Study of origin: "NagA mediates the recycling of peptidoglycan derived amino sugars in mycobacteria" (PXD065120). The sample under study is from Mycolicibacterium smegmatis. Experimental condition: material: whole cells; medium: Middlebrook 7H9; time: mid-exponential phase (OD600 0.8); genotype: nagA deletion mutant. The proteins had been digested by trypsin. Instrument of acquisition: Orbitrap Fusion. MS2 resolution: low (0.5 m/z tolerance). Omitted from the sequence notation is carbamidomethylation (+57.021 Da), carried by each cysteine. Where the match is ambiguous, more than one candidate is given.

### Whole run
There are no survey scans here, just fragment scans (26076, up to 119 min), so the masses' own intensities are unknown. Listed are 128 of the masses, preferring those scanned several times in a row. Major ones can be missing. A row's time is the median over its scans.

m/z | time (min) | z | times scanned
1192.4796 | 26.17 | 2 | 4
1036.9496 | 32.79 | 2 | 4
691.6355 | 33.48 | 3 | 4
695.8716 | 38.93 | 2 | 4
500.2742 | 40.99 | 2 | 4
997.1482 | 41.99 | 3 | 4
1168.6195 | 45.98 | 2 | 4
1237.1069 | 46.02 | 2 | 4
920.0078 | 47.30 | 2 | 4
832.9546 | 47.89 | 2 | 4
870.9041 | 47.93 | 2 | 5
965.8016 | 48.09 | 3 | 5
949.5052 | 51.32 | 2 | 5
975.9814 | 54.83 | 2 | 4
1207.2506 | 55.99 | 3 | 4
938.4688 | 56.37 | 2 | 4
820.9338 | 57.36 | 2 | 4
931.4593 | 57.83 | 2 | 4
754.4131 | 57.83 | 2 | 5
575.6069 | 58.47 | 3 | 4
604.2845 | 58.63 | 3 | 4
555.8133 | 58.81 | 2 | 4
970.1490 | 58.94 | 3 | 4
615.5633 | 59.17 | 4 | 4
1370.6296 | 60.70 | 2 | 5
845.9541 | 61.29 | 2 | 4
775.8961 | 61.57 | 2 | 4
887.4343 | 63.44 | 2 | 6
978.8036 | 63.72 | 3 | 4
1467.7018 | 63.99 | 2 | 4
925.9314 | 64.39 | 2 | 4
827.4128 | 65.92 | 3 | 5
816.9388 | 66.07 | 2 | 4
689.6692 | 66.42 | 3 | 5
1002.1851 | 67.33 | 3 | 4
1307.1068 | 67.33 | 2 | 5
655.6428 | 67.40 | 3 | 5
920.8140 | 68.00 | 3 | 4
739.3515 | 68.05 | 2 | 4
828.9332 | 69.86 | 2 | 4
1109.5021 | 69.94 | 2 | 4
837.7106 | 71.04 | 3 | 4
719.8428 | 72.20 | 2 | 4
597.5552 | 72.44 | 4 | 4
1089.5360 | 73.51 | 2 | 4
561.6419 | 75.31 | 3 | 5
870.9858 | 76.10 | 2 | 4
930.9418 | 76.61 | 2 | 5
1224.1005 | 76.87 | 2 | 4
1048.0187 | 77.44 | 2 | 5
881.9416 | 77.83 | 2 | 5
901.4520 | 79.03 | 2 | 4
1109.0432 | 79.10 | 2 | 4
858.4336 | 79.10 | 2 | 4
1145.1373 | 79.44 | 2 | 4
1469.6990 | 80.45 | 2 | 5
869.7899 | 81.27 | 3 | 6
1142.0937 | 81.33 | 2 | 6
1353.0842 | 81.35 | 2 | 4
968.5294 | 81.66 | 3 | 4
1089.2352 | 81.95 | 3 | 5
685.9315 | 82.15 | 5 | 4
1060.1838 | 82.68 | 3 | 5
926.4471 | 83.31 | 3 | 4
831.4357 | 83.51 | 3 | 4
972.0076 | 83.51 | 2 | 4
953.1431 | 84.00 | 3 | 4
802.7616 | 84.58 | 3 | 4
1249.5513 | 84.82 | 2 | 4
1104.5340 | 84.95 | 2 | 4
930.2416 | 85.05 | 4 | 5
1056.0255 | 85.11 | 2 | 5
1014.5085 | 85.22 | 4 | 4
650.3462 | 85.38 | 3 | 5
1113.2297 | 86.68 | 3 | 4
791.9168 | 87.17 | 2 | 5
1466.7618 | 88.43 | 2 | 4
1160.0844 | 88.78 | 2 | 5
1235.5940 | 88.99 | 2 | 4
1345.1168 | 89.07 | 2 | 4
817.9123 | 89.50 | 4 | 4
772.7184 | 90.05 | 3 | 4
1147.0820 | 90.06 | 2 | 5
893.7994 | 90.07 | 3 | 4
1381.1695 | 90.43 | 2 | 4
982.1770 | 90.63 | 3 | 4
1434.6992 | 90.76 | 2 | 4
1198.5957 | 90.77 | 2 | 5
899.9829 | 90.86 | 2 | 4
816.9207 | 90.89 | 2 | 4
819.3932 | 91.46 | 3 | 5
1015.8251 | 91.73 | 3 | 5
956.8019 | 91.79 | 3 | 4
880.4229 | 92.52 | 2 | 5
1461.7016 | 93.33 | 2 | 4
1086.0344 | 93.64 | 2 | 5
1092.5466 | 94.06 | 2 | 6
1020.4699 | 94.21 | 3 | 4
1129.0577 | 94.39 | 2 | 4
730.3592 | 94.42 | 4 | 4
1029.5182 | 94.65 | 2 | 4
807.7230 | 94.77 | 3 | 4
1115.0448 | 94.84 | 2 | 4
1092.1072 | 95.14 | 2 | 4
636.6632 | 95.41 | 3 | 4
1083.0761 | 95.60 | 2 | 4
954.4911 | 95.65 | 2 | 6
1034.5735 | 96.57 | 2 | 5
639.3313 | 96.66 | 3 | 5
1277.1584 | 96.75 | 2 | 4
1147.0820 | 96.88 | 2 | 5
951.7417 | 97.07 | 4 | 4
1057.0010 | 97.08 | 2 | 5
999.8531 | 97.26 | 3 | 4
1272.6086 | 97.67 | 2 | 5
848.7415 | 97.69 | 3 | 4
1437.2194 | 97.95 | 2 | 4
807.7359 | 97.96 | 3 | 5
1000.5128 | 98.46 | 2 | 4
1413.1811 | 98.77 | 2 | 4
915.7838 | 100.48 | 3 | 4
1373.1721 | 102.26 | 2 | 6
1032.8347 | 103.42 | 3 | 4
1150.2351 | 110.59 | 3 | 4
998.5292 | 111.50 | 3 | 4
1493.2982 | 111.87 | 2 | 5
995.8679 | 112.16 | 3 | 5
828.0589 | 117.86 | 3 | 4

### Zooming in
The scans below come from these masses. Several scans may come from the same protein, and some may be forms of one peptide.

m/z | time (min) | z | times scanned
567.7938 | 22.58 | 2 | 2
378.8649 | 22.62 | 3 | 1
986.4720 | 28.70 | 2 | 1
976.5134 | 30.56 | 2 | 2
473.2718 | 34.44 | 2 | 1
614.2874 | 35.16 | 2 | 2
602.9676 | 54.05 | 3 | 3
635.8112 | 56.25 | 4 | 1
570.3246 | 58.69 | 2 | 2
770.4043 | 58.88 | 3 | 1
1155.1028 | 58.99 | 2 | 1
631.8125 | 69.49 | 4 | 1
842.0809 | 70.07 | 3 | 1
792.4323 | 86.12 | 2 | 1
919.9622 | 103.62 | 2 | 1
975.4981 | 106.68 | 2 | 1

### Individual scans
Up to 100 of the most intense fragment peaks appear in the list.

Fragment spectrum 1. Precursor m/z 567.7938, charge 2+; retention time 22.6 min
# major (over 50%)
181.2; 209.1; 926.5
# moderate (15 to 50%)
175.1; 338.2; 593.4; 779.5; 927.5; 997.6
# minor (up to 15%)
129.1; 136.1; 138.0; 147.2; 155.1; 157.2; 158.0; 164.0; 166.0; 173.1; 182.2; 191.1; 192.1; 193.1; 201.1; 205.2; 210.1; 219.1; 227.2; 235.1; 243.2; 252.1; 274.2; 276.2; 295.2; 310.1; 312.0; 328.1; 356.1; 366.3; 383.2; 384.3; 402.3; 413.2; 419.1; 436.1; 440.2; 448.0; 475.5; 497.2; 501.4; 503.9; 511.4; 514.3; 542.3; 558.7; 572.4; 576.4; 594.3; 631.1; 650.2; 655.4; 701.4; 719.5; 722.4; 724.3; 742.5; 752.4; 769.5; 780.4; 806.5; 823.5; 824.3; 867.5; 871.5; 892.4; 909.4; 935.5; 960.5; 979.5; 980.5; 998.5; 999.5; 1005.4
What each peak is: y1+ 175.1, a2+ 181.2, b2-H2O+ 191.1, b2+ 209.1, y2-NH3+ 295.2, a3+ 328.1, b3-H2O+ 338.2, b3+ 356.1, y3-NH3+ 366.3, y3+ 383.2, b4+ 413.2, b5+ 542.3, precursor-H2O++ 558.7, y5-NH3+ 576.4, y5+ 593.4, y5+ isotope 594.3, y6+ 722.4, b7+ 752.4, y7+ 779.5, y7+ isotope 780.4, b8+ 823.5, b8+ isotope 824.3, y8-NH3+ 909.4, y8+ 926.5, y8+ isotope 927.5, b9+ 960.5, y9-H2O+ 979.5, y9-NH3+ 980.5, y9+ 997.6, y9+ isotope 998.5
Best hit: HAFGEPIAHR
Est. probability: 0.99

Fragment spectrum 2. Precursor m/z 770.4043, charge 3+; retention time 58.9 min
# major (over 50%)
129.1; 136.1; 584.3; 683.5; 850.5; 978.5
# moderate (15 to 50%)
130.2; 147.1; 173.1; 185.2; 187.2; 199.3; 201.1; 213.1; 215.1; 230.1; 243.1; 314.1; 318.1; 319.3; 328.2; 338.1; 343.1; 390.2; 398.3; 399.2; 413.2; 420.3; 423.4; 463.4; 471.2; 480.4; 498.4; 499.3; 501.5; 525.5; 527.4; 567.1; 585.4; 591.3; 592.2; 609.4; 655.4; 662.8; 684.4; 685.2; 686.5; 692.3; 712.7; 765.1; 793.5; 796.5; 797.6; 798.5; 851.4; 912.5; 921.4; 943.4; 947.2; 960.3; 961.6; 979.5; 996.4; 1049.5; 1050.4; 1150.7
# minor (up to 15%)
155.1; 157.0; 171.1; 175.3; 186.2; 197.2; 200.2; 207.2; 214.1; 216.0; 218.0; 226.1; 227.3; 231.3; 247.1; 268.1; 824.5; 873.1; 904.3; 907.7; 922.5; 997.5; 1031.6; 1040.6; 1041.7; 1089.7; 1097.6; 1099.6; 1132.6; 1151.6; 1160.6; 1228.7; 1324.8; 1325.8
What each peak is: Imm-Y 136.1, y1+ 147.1, y2-NH3+ 201.1, y2+ 218.0, y4+ 420.3, b9++ 463.4, b5+ 471.2, y12++ 525.5, b6+ 584.3, b6+ isotope 585.4, y6+ 591.3, a7+ 655.4, b7+ 683.5, y7+ 692.3, y8+ 793.5, b8+ 796.5, b8+ isotope 797.6, y9+ 850.5, y9+ isotope 851.4, y10+ 921.4, y10+ isotope 922.5, y11+ 978.5, y11+ isotope 979.5, y12+ 1049.5
Best hit: AGKDVLVLEAYTAGAGTTGNTTAK
Est. probability: 0.99

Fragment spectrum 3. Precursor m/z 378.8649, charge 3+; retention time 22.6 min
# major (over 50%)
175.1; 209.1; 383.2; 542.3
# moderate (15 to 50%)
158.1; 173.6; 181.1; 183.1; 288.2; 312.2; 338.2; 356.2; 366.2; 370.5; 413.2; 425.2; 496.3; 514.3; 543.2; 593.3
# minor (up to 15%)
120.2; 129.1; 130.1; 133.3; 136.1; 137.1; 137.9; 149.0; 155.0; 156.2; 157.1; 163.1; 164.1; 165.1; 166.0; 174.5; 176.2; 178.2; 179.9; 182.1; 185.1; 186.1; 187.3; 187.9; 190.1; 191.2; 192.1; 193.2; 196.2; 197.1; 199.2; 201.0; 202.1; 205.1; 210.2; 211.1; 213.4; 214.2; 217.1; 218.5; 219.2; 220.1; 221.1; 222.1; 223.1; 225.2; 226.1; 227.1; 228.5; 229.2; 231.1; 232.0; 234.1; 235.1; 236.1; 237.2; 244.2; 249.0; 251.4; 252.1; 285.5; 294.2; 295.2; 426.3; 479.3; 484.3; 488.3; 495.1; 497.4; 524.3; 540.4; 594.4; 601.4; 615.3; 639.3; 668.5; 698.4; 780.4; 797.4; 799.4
Same neutral mass as scan 1, in a different charge state and at about the same time. Recurring here: scan 1's b2+, b3+, b4+, b5+, y1+, y3+ and y5+.
What each peak is: y1-H2O+ or y2++ 157.1, y1+ 175.1, a2+ 181.1, b2-H2O+ 191.2, y3++ or b2-NH3+ 192.1, b2+ 209.1, y2-H2O+ 294.2, y2-NH3+ 295.2, y2+ 312.2, b3-H2O+ 338.2, b3+ 356.2, y3-NH3+ 366.2, y3+ 383.2, b4+ 413.2, y4+ 496.3, y4+ isotope 497.4, b5-H2O+ 524.3, b5+ 542.3, b5+ isotope 543.2, y5+ 593.3, y5+ isotope 594.4, b6+ 639.3
Best hit: HAFGEPIAHR
Est. probability: 0.99

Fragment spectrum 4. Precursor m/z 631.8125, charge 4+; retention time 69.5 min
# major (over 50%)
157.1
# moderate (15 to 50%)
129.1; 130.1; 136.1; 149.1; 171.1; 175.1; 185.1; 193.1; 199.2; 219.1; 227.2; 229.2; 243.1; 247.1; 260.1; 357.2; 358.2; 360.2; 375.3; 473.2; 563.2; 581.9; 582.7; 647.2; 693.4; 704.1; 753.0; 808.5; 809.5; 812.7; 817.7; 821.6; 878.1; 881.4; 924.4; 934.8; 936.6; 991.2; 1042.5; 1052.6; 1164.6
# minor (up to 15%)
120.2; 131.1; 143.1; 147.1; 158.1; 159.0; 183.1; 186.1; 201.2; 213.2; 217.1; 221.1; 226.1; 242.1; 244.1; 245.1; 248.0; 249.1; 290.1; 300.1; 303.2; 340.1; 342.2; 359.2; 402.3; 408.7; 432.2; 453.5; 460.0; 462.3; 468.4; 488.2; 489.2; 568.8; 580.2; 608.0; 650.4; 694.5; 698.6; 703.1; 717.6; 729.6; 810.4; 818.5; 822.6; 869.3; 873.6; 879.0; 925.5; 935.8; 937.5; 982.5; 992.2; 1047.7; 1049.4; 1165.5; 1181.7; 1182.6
What each peak is: a2+ or y1-H2O+ 157.1, y1+ 175.1, b2+ 185.1, b3+ 300.1, y3-H2O+ 357.2, y3-NH3+ 358.2, y3+ 375.3, y4+ 462.3, y5+ 563.2, y6+ 650.4, y12++ or b19+++ 717.6, y13++ 753.0, y14++ 821.6, y15++ 878.1, y8+ 924.4, y8+ isotope 925.5, y16++ 934.8, y17++ 991.2, y18++ 1047.7, y9+ 1052.6, y10+ 1181.7
Best hit: ALDMLLILHADHEQNCSTSTVR
Est. probability: 0.99

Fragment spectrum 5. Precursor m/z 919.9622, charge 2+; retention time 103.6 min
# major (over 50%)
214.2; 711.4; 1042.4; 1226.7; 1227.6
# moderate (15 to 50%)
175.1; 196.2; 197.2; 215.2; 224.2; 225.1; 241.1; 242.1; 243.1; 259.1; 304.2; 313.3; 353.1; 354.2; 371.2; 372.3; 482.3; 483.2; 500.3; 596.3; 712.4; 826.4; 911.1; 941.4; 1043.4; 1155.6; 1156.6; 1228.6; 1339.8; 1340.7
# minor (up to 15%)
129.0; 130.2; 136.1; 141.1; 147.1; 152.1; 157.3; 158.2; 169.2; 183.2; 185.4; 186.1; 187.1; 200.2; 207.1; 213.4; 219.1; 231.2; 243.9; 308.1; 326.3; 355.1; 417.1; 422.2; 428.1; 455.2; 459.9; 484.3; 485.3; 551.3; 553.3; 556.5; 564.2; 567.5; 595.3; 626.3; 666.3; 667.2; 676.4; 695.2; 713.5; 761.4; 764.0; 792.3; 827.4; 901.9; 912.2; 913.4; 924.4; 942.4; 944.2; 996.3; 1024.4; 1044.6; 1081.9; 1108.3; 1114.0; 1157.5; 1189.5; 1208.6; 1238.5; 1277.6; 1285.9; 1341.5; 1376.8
What each peak is: y1+ 175.1, a2+ 214.2, b2-H2O+ 224.2, b2+ 242.1, y2+ 304.2, b3-H2O+ 353.1, b3-NH3+ 354.2, b3-NH3+ isotope 355.1, b3+ 371.2, y3+ 417.1, b4-H2O+ 482.3, b4+ 500.3, y4+ 564.2, b5-H2O+ 595.3, b5-NH3+ 596.3, b6-H2O+ 666.3, y5+ 711.4, y5+ isotope 712.4, y6+ 826.4, y6+ isotope 827.4, precursor-H2O++ 911.1, y7-NH3+ 924.4, y7+ 941.4, y7+ isotope 942.4, y8-H2O+ 1024.4, y8+ 1042.4, y8+ isotope 1043.4, y9+ 1155.6, y10-H2O+ 1208.6, y10+ 1226.7, y10+ isotope 1227.6, y11+ 1339.8
Best hit: QLEEIALTDDFFIER
Est. probability: 0.99

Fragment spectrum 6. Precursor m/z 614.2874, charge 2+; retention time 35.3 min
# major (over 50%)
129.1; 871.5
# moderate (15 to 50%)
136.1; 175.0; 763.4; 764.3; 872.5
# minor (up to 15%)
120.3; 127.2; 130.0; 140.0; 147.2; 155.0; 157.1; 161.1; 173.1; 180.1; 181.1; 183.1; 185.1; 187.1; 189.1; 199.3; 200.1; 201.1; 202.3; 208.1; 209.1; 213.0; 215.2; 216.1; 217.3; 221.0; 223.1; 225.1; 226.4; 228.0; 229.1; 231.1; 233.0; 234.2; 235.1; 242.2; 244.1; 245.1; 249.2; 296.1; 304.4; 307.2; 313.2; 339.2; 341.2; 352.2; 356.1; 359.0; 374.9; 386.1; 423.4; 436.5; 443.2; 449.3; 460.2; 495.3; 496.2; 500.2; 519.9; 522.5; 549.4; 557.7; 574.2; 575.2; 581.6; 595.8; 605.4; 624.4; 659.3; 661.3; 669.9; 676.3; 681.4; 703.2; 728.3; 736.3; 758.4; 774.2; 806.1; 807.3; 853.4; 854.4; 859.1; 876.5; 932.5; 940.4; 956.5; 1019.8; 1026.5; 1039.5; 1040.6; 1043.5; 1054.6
What each peak is: Imm-Y 136.1, a2+ 161.1, y1+ 175.0, b2+ 189.1, b3+ 352.2, y4+ 460.2, y6+ 676.3, y7+ 763.4, y7+ isotope 764.3, y8+ 876.5, y9+ 1039.5, y9+ isotope 1040.6
Best hit: GMYISTDSPTR
Est. probability: 0.99

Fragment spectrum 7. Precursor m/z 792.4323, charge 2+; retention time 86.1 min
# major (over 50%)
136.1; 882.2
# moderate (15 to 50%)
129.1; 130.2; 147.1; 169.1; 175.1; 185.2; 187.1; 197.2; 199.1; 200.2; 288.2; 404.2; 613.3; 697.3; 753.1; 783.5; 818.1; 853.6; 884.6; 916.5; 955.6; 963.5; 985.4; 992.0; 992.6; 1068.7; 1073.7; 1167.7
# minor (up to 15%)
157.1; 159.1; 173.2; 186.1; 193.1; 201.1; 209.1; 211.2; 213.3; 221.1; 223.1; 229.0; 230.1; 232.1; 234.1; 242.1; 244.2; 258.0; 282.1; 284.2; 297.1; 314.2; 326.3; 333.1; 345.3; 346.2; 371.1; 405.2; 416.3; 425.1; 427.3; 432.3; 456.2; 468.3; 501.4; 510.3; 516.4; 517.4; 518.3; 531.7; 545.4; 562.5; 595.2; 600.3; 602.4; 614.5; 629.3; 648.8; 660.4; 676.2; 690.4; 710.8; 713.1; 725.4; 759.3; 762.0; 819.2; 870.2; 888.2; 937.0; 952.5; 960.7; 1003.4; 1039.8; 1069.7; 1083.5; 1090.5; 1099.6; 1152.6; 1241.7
What each peak is: b2+ 129.1, y1-H2O+ 157.1, y1+ 175.1, y4+ or b5+ 516.4, y5+ 613.3, y5+ isotope 614.5, b6+ 629.3, y8+ 884.6, y9+ 955.6, y10+ 1068.7, y10+ isotope 1069.7, y11+ 1167.7
Best hit: AGQCVLATGIPILDR
Est. probability: 0.90

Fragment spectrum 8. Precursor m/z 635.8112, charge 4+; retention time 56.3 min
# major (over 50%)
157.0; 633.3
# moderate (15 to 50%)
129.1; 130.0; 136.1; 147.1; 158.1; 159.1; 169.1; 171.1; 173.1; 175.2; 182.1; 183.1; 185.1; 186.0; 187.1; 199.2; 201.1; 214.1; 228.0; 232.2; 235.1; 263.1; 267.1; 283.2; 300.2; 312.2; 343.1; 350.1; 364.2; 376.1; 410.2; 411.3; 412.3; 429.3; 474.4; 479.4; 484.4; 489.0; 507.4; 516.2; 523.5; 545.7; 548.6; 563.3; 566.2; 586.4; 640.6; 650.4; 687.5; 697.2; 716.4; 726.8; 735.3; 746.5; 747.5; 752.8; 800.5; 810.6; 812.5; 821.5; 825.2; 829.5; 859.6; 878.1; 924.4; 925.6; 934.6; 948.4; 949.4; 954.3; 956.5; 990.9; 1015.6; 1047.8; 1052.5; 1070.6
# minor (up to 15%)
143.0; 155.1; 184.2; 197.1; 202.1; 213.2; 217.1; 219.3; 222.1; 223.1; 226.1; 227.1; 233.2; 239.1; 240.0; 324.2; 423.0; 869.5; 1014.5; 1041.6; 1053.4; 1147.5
Against scan 4, the neutral mass is about 15.99 Da heavier. Recurring here: that scan's y8+, y9+, y13++, y14++, y15++, y16++, y17++ and y18++.
What each peak is: a2+ or y1-H2O+ 157.0, y1+ 175.2, b2+ 185.1, b3+ 300.2, y5+ 563.3, y6+ 650.4, y13++ 752.8, y14++ 821.5, y15++ 878.1, y8+ 924.4, y16++ 934.6, y17++ 990.9, y18++ 1047.8, y9+ 1052.5, y9+ isotope 1053.4
Best hit: ALDM[Oxidation]LLILHADHEQNCSTSTVR
Est. probability: 0.99

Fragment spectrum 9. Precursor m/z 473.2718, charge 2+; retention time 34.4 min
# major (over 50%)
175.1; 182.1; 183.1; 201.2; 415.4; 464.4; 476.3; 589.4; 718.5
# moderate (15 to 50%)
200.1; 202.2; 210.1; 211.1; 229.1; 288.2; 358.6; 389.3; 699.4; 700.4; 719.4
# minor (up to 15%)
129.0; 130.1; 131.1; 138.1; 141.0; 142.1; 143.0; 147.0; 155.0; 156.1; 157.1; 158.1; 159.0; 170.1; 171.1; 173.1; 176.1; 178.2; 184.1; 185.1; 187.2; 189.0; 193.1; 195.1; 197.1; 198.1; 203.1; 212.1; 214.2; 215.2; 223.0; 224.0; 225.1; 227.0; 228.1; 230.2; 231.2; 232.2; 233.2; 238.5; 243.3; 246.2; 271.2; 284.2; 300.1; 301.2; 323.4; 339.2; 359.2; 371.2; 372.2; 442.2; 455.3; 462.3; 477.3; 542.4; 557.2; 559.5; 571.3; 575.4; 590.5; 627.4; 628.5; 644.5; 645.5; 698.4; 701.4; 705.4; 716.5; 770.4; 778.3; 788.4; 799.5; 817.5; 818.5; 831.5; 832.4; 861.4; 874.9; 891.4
What each peak is: y1-H2O+ 157.1, y1+ 175.1, a2+ 200.1, b2-H2O+ 210.1, b2-NH3+ 211.1, b2+ 228.1, y2-NH3+ 271.2, y2+ 288.2, b3-H2O+ 339.2, y3-H2O+ 371.2, y3-NH3+ 372.2, y3+ 389.3, a4+ 442.2, precursor-H2O++ 464.4, y4+ 476.3, y4+ isotope 477.3, y5-H2O+ 571.3, y5+ 589.4, y5+ isotope 590.5, y6-H2O+ 700.4, y6+ 718.5, y6+ isotope 719.4, y7-H2O+ 799.5, y7+ 817.5, y7+ isotope 818.5
Best hit: QVELSTIR
Est. probability: 0.99

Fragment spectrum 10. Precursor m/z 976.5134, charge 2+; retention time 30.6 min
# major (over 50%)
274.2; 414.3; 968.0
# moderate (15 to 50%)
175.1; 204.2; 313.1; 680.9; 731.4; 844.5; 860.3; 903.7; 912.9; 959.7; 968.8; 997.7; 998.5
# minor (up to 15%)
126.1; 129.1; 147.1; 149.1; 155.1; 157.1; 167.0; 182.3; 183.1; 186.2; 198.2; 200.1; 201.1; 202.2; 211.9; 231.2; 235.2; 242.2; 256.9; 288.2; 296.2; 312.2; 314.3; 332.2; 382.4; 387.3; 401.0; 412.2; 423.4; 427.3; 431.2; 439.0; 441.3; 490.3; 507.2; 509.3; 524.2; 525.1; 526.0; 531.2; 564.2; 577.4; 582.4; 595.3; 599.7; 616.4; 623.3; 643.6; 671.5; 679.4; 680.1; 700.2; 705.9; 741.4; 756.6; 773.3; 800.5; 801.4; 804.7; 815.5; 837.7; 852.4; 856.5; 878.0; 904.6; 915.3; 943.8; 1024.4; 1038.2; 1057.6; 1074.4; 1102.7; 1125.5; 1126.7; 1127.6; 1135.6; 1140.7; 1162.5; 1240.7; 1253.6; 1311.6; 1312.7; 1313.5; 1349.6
What each peak is: y1-H2O+ 157.1, y1+ 175.1, b2-H2O+ 182.3, b2-NH3+ 183.1, b2+ 200.1, y2+ 274.2, b3+ 313.1, b4+ 441.3, y4+ 490.3, b5-H2O+ 524.2, b6-H2O+ 623.3, y12++ 705.9, y6+ 731.4, y13++ 756.6, y7+ 860.3, y9+ 1125.5, y10+ 1240.7, y11+ 1311.6, y11+ isotope 1312.7, b12+ 1349.6
Best hit: QALQTVADKHEQITDVR
Est. probability: 0.99

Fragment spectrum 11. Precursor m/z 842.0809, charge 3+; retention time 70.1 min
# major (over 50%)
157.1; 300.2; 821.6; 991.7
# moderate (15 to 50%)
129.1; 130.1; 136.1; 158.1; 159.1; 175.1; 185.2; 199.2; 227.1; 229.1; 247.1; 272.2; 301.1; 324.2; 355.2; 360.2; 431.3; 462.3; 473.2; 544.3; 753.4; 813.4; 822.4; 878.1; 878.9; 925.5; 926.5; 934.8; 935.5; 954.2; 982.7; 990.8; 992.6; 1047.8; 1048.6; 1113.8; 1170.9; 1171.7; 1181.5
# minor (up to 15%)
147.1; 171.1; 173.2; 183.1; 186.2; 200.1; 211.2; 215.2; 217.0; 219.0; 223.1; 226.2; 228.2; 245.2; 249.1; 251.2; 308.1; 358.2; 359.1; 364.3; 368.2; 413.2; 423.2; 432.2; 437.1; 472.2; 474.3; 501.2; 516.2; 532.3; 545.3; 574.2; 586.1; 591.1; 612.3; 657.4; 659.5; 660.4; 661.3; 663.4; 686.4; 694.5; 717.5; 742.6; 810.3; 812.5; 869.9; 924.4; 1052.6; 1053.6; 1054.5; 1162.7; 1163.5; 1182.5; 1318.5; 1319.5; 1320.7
The same neutral mass as scan 4, at another charge. Shared peaks include that scan's y4+, y8+, y9+, y10+, y14++, y15++, y16++ and y18++.
What each peak is: y1-H2O+ or a2+ 157.1, y1+ 175.1, b2+ 185.2, a3+ 272.2, b3+ 300.2, b4-H2O+ 413.2, b4+ 431.3, y4+ 462.3, b5+ 544.3, b6+ 657.4, y7+ 810.3, y14++ 821.6, y15++ 878.1, y8+ 924.4, y16++ 934.8, y18++ 1047.8, y9+ 1052.6, y9+ isotope 1053.6, y10+ 1181.5, y10+ isotope 1182.5, y11+ 1318.5
Best hit: ALDMLLILHADHEQNCSTSTVR
Est. probability: 0.99

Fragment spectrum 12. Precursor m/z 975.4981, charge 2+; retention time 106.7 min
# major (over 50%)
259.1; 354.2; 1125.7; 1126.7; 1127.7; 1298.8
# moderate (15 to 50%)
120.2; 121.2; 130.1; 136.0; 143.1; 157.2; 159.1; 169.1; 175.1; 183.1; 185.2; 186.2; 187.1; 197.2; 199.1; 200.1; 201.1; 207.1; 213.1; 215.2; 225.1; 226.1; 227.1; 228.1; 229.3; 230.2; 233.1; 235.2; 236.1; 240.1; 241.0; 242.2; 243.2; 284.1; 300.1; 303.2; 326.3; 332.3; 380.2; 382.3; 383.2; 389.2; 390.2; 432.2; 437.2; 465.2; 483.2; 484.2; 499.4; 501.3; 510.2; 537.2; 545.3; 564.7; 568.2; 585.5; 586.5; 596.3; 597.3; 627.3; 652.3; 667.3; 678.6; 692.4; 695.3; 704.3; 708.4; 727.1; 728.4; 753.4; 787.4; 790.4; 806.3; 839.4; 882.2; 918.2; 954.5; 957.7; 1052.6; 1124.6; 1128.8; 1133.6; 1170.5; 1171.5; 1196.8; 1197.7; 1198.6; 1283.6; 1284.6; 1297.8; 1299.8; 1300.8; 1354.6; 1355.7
What each peak is: Imm-F 120.2, y1-NH3+ 130.1, a2+ 197.2, b2-H2O+ 207.1, b2+ 225.1, y2+ 303.2, a3+ 326.3, b3+ 354.2, y3+ 432.2, b4-H2O+ 465.2, b4+ 483.2, y4+ 545.3, b5+ 596.3, b5+ isotope 597.3, b6+ 667.3, y5+ 692.4, y6+ 839.4, y7+ 954.5, y8-NH3+ 1052.6, y9+ 1170.5, y9+ isotope 1171.5, y10+ 1283.6, y11+ 1354.6
Best hit: [Gln->pyro-Glu]-QLEEIALTDDFFIERK
Est. probability: 0.99

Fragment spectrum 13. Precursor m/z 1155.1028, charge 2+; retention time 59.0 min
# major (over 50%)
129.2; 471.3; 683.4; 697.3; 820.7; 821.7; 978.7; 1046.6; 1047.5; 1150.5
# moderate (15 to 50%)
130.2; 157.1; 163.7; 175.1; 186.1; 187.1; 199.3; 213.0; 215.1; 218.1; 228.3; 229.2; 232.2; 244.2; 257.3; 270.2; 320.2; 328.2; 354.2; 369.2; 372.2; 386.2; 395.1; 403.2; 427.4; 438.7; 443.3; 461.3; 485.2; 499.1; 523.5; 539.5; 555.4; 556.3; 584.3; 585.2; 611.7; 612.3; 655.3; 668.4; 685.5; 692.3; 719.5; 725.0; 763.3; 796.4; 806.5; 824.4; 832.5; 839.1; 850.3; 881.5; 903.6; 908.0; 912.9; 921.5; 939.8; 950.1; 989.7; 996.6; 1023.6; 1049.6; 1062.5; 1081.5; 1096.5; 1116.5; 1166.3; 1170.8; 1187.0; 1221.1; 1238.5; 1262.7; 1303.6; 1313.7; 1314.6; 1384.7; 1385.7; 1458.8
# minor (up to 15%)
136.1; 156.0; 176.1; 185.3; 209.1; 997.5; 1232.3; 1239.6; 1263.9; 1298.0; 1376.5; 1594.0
The same neutral mass as scan 2, at another charge and at about the same time. Shared peaks include that scan's b6+, b7+, b8+, y2+, y7+, y9+, y10+ and y12+.
What each peak is: b2+ 129.2, Imm-Y 136.1, y2+ 218.1, b4-H2O+ 354.2, b4+ 372.2, y4-NH3+ 403.2, a5+ 443.3, b5+ 471.3, b6+ 584.3, a7+ 655.3, b7+ 683.4, y7+ 692.3, b8+ 796.4, y9+ 850.3, y10+ 921.5, b10+ 996.6, b10+ isotope 997.5, b22++ 1046.6, y12+ 1049.6, y13+ 1150.5, y14+ or b13-H2O+ 1313.7, y15+ 1384.7, y15+ isotope 1385.7
Best hit: AGKDVLVLEAYTAGAGTTGNTTAK
Est. probability: 0.99

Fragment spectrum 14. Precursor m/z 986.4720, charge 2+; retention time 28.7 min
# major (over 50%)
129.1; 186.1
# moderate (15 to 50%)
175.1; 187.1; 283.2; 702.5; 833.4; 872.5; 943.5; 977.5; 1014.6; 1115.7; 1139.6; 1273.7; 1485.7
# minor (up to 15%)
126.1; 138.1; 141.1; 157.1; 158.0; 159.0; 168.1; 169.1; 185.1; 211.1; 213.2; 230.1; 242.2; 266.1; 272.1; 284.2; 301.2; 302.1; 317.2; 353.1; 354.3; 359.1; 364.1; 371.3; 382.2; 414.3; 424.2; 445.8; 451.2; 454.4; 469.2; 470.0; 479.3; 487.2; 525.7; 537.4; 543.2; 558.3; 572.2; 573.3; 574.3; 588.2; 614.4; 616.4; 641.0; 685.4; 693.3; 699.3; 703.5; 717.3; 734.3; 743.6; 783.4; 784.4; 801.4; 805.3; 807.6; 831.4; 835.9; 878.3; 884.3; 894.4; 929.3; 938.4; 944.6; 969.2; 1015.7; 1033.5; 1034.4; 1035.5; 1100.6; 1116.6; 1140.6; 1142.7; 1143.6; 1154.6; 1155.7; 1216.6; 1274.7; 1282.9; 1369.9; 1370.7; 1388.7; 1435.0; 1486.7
What each peak is: y1-H2O+ 157.1, a2+ 159.0, y1+ 175.1, b3+ 302.1, y3+ 317.2, b4+ 359.1, b5-H2O+ 469.2, b5-H2O+ isotope 470.0, b5+ 487.2, y11++ 558.3, y5+ 574.3, y6-NH3+ 685.4, b7+ 699.3, y6+ 702.5, y6+ isotope 703.5, y15++ 743.6, y7-H2O+ 783.4, y7-NH3+ 784.4, y7+ 801.4, y16++ 807.6, y17++ 835.9, y8+ 872.5, y19++ 929.3, y9+ 943.5, y9+ isotope 944.6, precursor-H2O++ 977.5, y10+ 1014.6, y10+ isotope 1015.7, b12+ 1100.6, y11+ 1115.7, y11+ isotope 1116.6, y12+ 1216.6, y13+ 1273.7, y13+ isotope 1274.7, y14+ 1388.7, y15+ 1485.7, y15+ isotope 1486.7
Best hit: DADGKPDGTTAAAVQQEAAR
Est. probability: 0.99

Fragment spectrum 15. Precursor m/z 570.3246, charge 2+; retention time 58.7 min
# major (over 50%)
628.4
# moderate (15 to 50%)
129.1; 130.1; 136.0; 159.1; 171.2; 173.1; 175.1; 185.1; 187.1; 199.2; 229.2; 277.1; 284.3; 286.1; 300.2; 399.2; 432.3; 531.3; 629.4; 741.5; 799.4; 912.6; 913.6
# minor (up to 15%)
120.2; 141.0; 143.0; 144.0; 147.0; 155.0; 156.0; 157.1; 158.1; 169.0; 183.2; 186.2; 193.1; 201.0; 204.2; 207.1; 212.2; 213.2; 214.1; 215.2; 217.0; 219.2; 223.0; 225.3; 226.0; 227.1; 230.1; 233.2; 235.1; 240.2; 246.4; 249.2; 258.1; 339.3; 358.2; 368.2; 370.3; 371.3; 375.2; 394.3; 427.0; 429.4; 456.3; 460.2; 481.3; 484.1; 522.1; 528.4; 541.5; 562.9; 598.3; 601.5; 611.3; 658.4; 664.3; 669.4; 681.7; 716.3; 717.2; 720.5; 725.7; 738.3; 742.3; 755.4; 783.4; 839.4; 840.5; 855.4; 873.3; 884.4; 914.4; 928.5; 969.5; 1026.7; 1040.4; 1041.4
What each peak is: y1-H2O+ 157.1, b2+ 171.2, y1+ 175.1, b3+ 300.2, a4+ or y7++ 371.3, b4+ 399.2, y4+ 460.2, y5+ 531.3, y6-NH3+ 611.3, y6+ 628.4, y6+ isotope 629.4, y7+ 741.5, y7+ isotope 742.3, y8+ 840.5, y9+ 969.5, y10+ 1026.7
Best hit: LGEVLPAGLDR
Est. probability: 0.99

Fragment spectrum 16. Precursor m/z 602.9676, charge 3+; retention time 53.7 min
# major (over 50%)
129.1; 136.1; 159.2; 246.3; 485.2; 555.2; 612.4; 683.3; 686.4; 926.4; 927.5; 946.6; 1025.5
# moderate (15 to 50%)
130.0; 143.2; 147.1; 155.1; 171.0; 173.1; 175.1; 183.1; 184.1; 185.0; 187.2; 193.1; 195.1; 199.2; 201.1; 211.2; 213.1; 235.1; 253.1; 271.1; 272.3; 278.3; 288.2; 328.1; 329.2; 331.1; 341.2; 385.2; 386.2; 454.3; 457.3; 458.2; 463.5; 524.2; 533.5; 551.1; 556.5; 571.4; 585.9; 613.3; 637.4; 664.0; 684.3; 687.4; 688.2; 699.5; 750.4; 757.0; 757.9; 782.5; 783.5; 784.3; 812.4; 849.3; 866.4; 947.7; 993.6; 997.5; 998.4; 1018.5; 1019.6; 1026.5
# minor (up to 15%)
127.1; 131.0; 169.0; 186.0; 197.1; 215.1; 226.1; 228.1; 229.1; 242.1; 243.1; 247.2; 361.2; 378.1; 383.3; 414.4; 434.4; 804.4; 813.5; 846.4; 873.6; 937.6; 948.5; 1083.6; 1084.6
What each peak is: a1+ 129.1, Imm-W 159.2, y1+ 175.1, b2-NH3+ 197.1, y4++ 278.3, y2+ 361.2, b4+ 386.2, b5+ 485.2, y4+ 555.2, y5+ 612.4, y6+ 683.3, y6+ isotope 684.3, y7+ 782.5, b8+ 812.4, b8+ isotope 813.5, b10+ 926.4, b10+ isotope 927.5, b11+ 1025.5, b11+ isotope 1026.5
Best hit: RGDGVPDDGGVVAGPPWR
Est. probability: 0.99

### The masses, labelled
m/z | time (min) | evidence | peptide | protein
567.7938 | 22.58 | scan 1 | HAFGEPIAHR | fadE24
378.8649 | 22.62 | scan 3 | HAFGEPIAHR | fadE24
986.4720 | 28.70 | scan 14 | DADGKPDGTTAAAVQQEAAR | (S)-3-amino-2-methylpropionate transaminase (I7FBL3)
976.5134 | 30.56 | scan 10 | QALQTVADKHEQITDVR | (S)-3-amino-2-methylpropionate transaminase (I7FBL3)
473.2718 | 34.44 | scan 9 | QVELSTIR | gltA
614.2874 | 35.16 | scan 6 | GMYISTDSPTR | FAD dependent oxidoreductase (I7FWQ6)
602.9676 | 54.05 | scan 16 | RGDGVPDDGGVVAGPPWR | FAD dependent oxidoreductase (I7FWQ6)
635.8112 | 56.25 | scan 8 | ALDM[Oxidation]LLILHADHEQNCSTSTVR | gltA
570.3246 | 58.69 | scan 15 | LGEVLPAGLDR | (S)-3-amino-2-methylpropionate transaminase (I7FBL3)
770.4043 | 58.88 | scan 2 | AGKDVLVLEAYTAGAGTTGNTTAK | FAD dependent oxidoreductase (I7FWQ6)
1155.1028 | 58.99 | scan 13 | AGKDVLVLEAYTAGAGTTGNTTAK | FAD dependent oxidoreductase (I7FWQ6)
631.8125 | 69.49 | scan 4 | ALDMLLILHADHEQNCSTSTVR | gltA
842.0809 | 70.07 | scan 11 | ALDMLLILHADHEQNCSTSTVR | gltA
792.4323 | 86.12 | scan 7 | AGQCVLATGIPILDR | FAD dependent oxidoreductase (I7FWQ6)
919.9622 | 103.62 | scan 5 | QLEEIALTDDFFIER | gltA
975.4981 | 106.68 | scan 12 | [Gln->pyro-Glu]-QLEEIALTDDFFIERK | gltA

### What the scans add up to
- Scans 2, 6, 7, 13 and 16: 4 peptides of FAD dependent oxidoreductase (MSMEI_0621, I7FWQ6). These scans cover residues 65-88, 245-259, 285-295 and 443-460 of its 522 residues.
- Scans 4, 5, 8, 9, 11 and 12: 4 peptides of Citrate synthase (gltA, A0R417). These scans cover residues 163-170, 225-246 and 349-364 of its 434 residues.
- Scans 10, 14 and 15: 3 peptides of (S)-3-amino-2-methylpropionate transaminase (MSMEI_2427, I7FBL3). These scans cover residues 82-92, 326-342 and 354-373 of its 417 residues.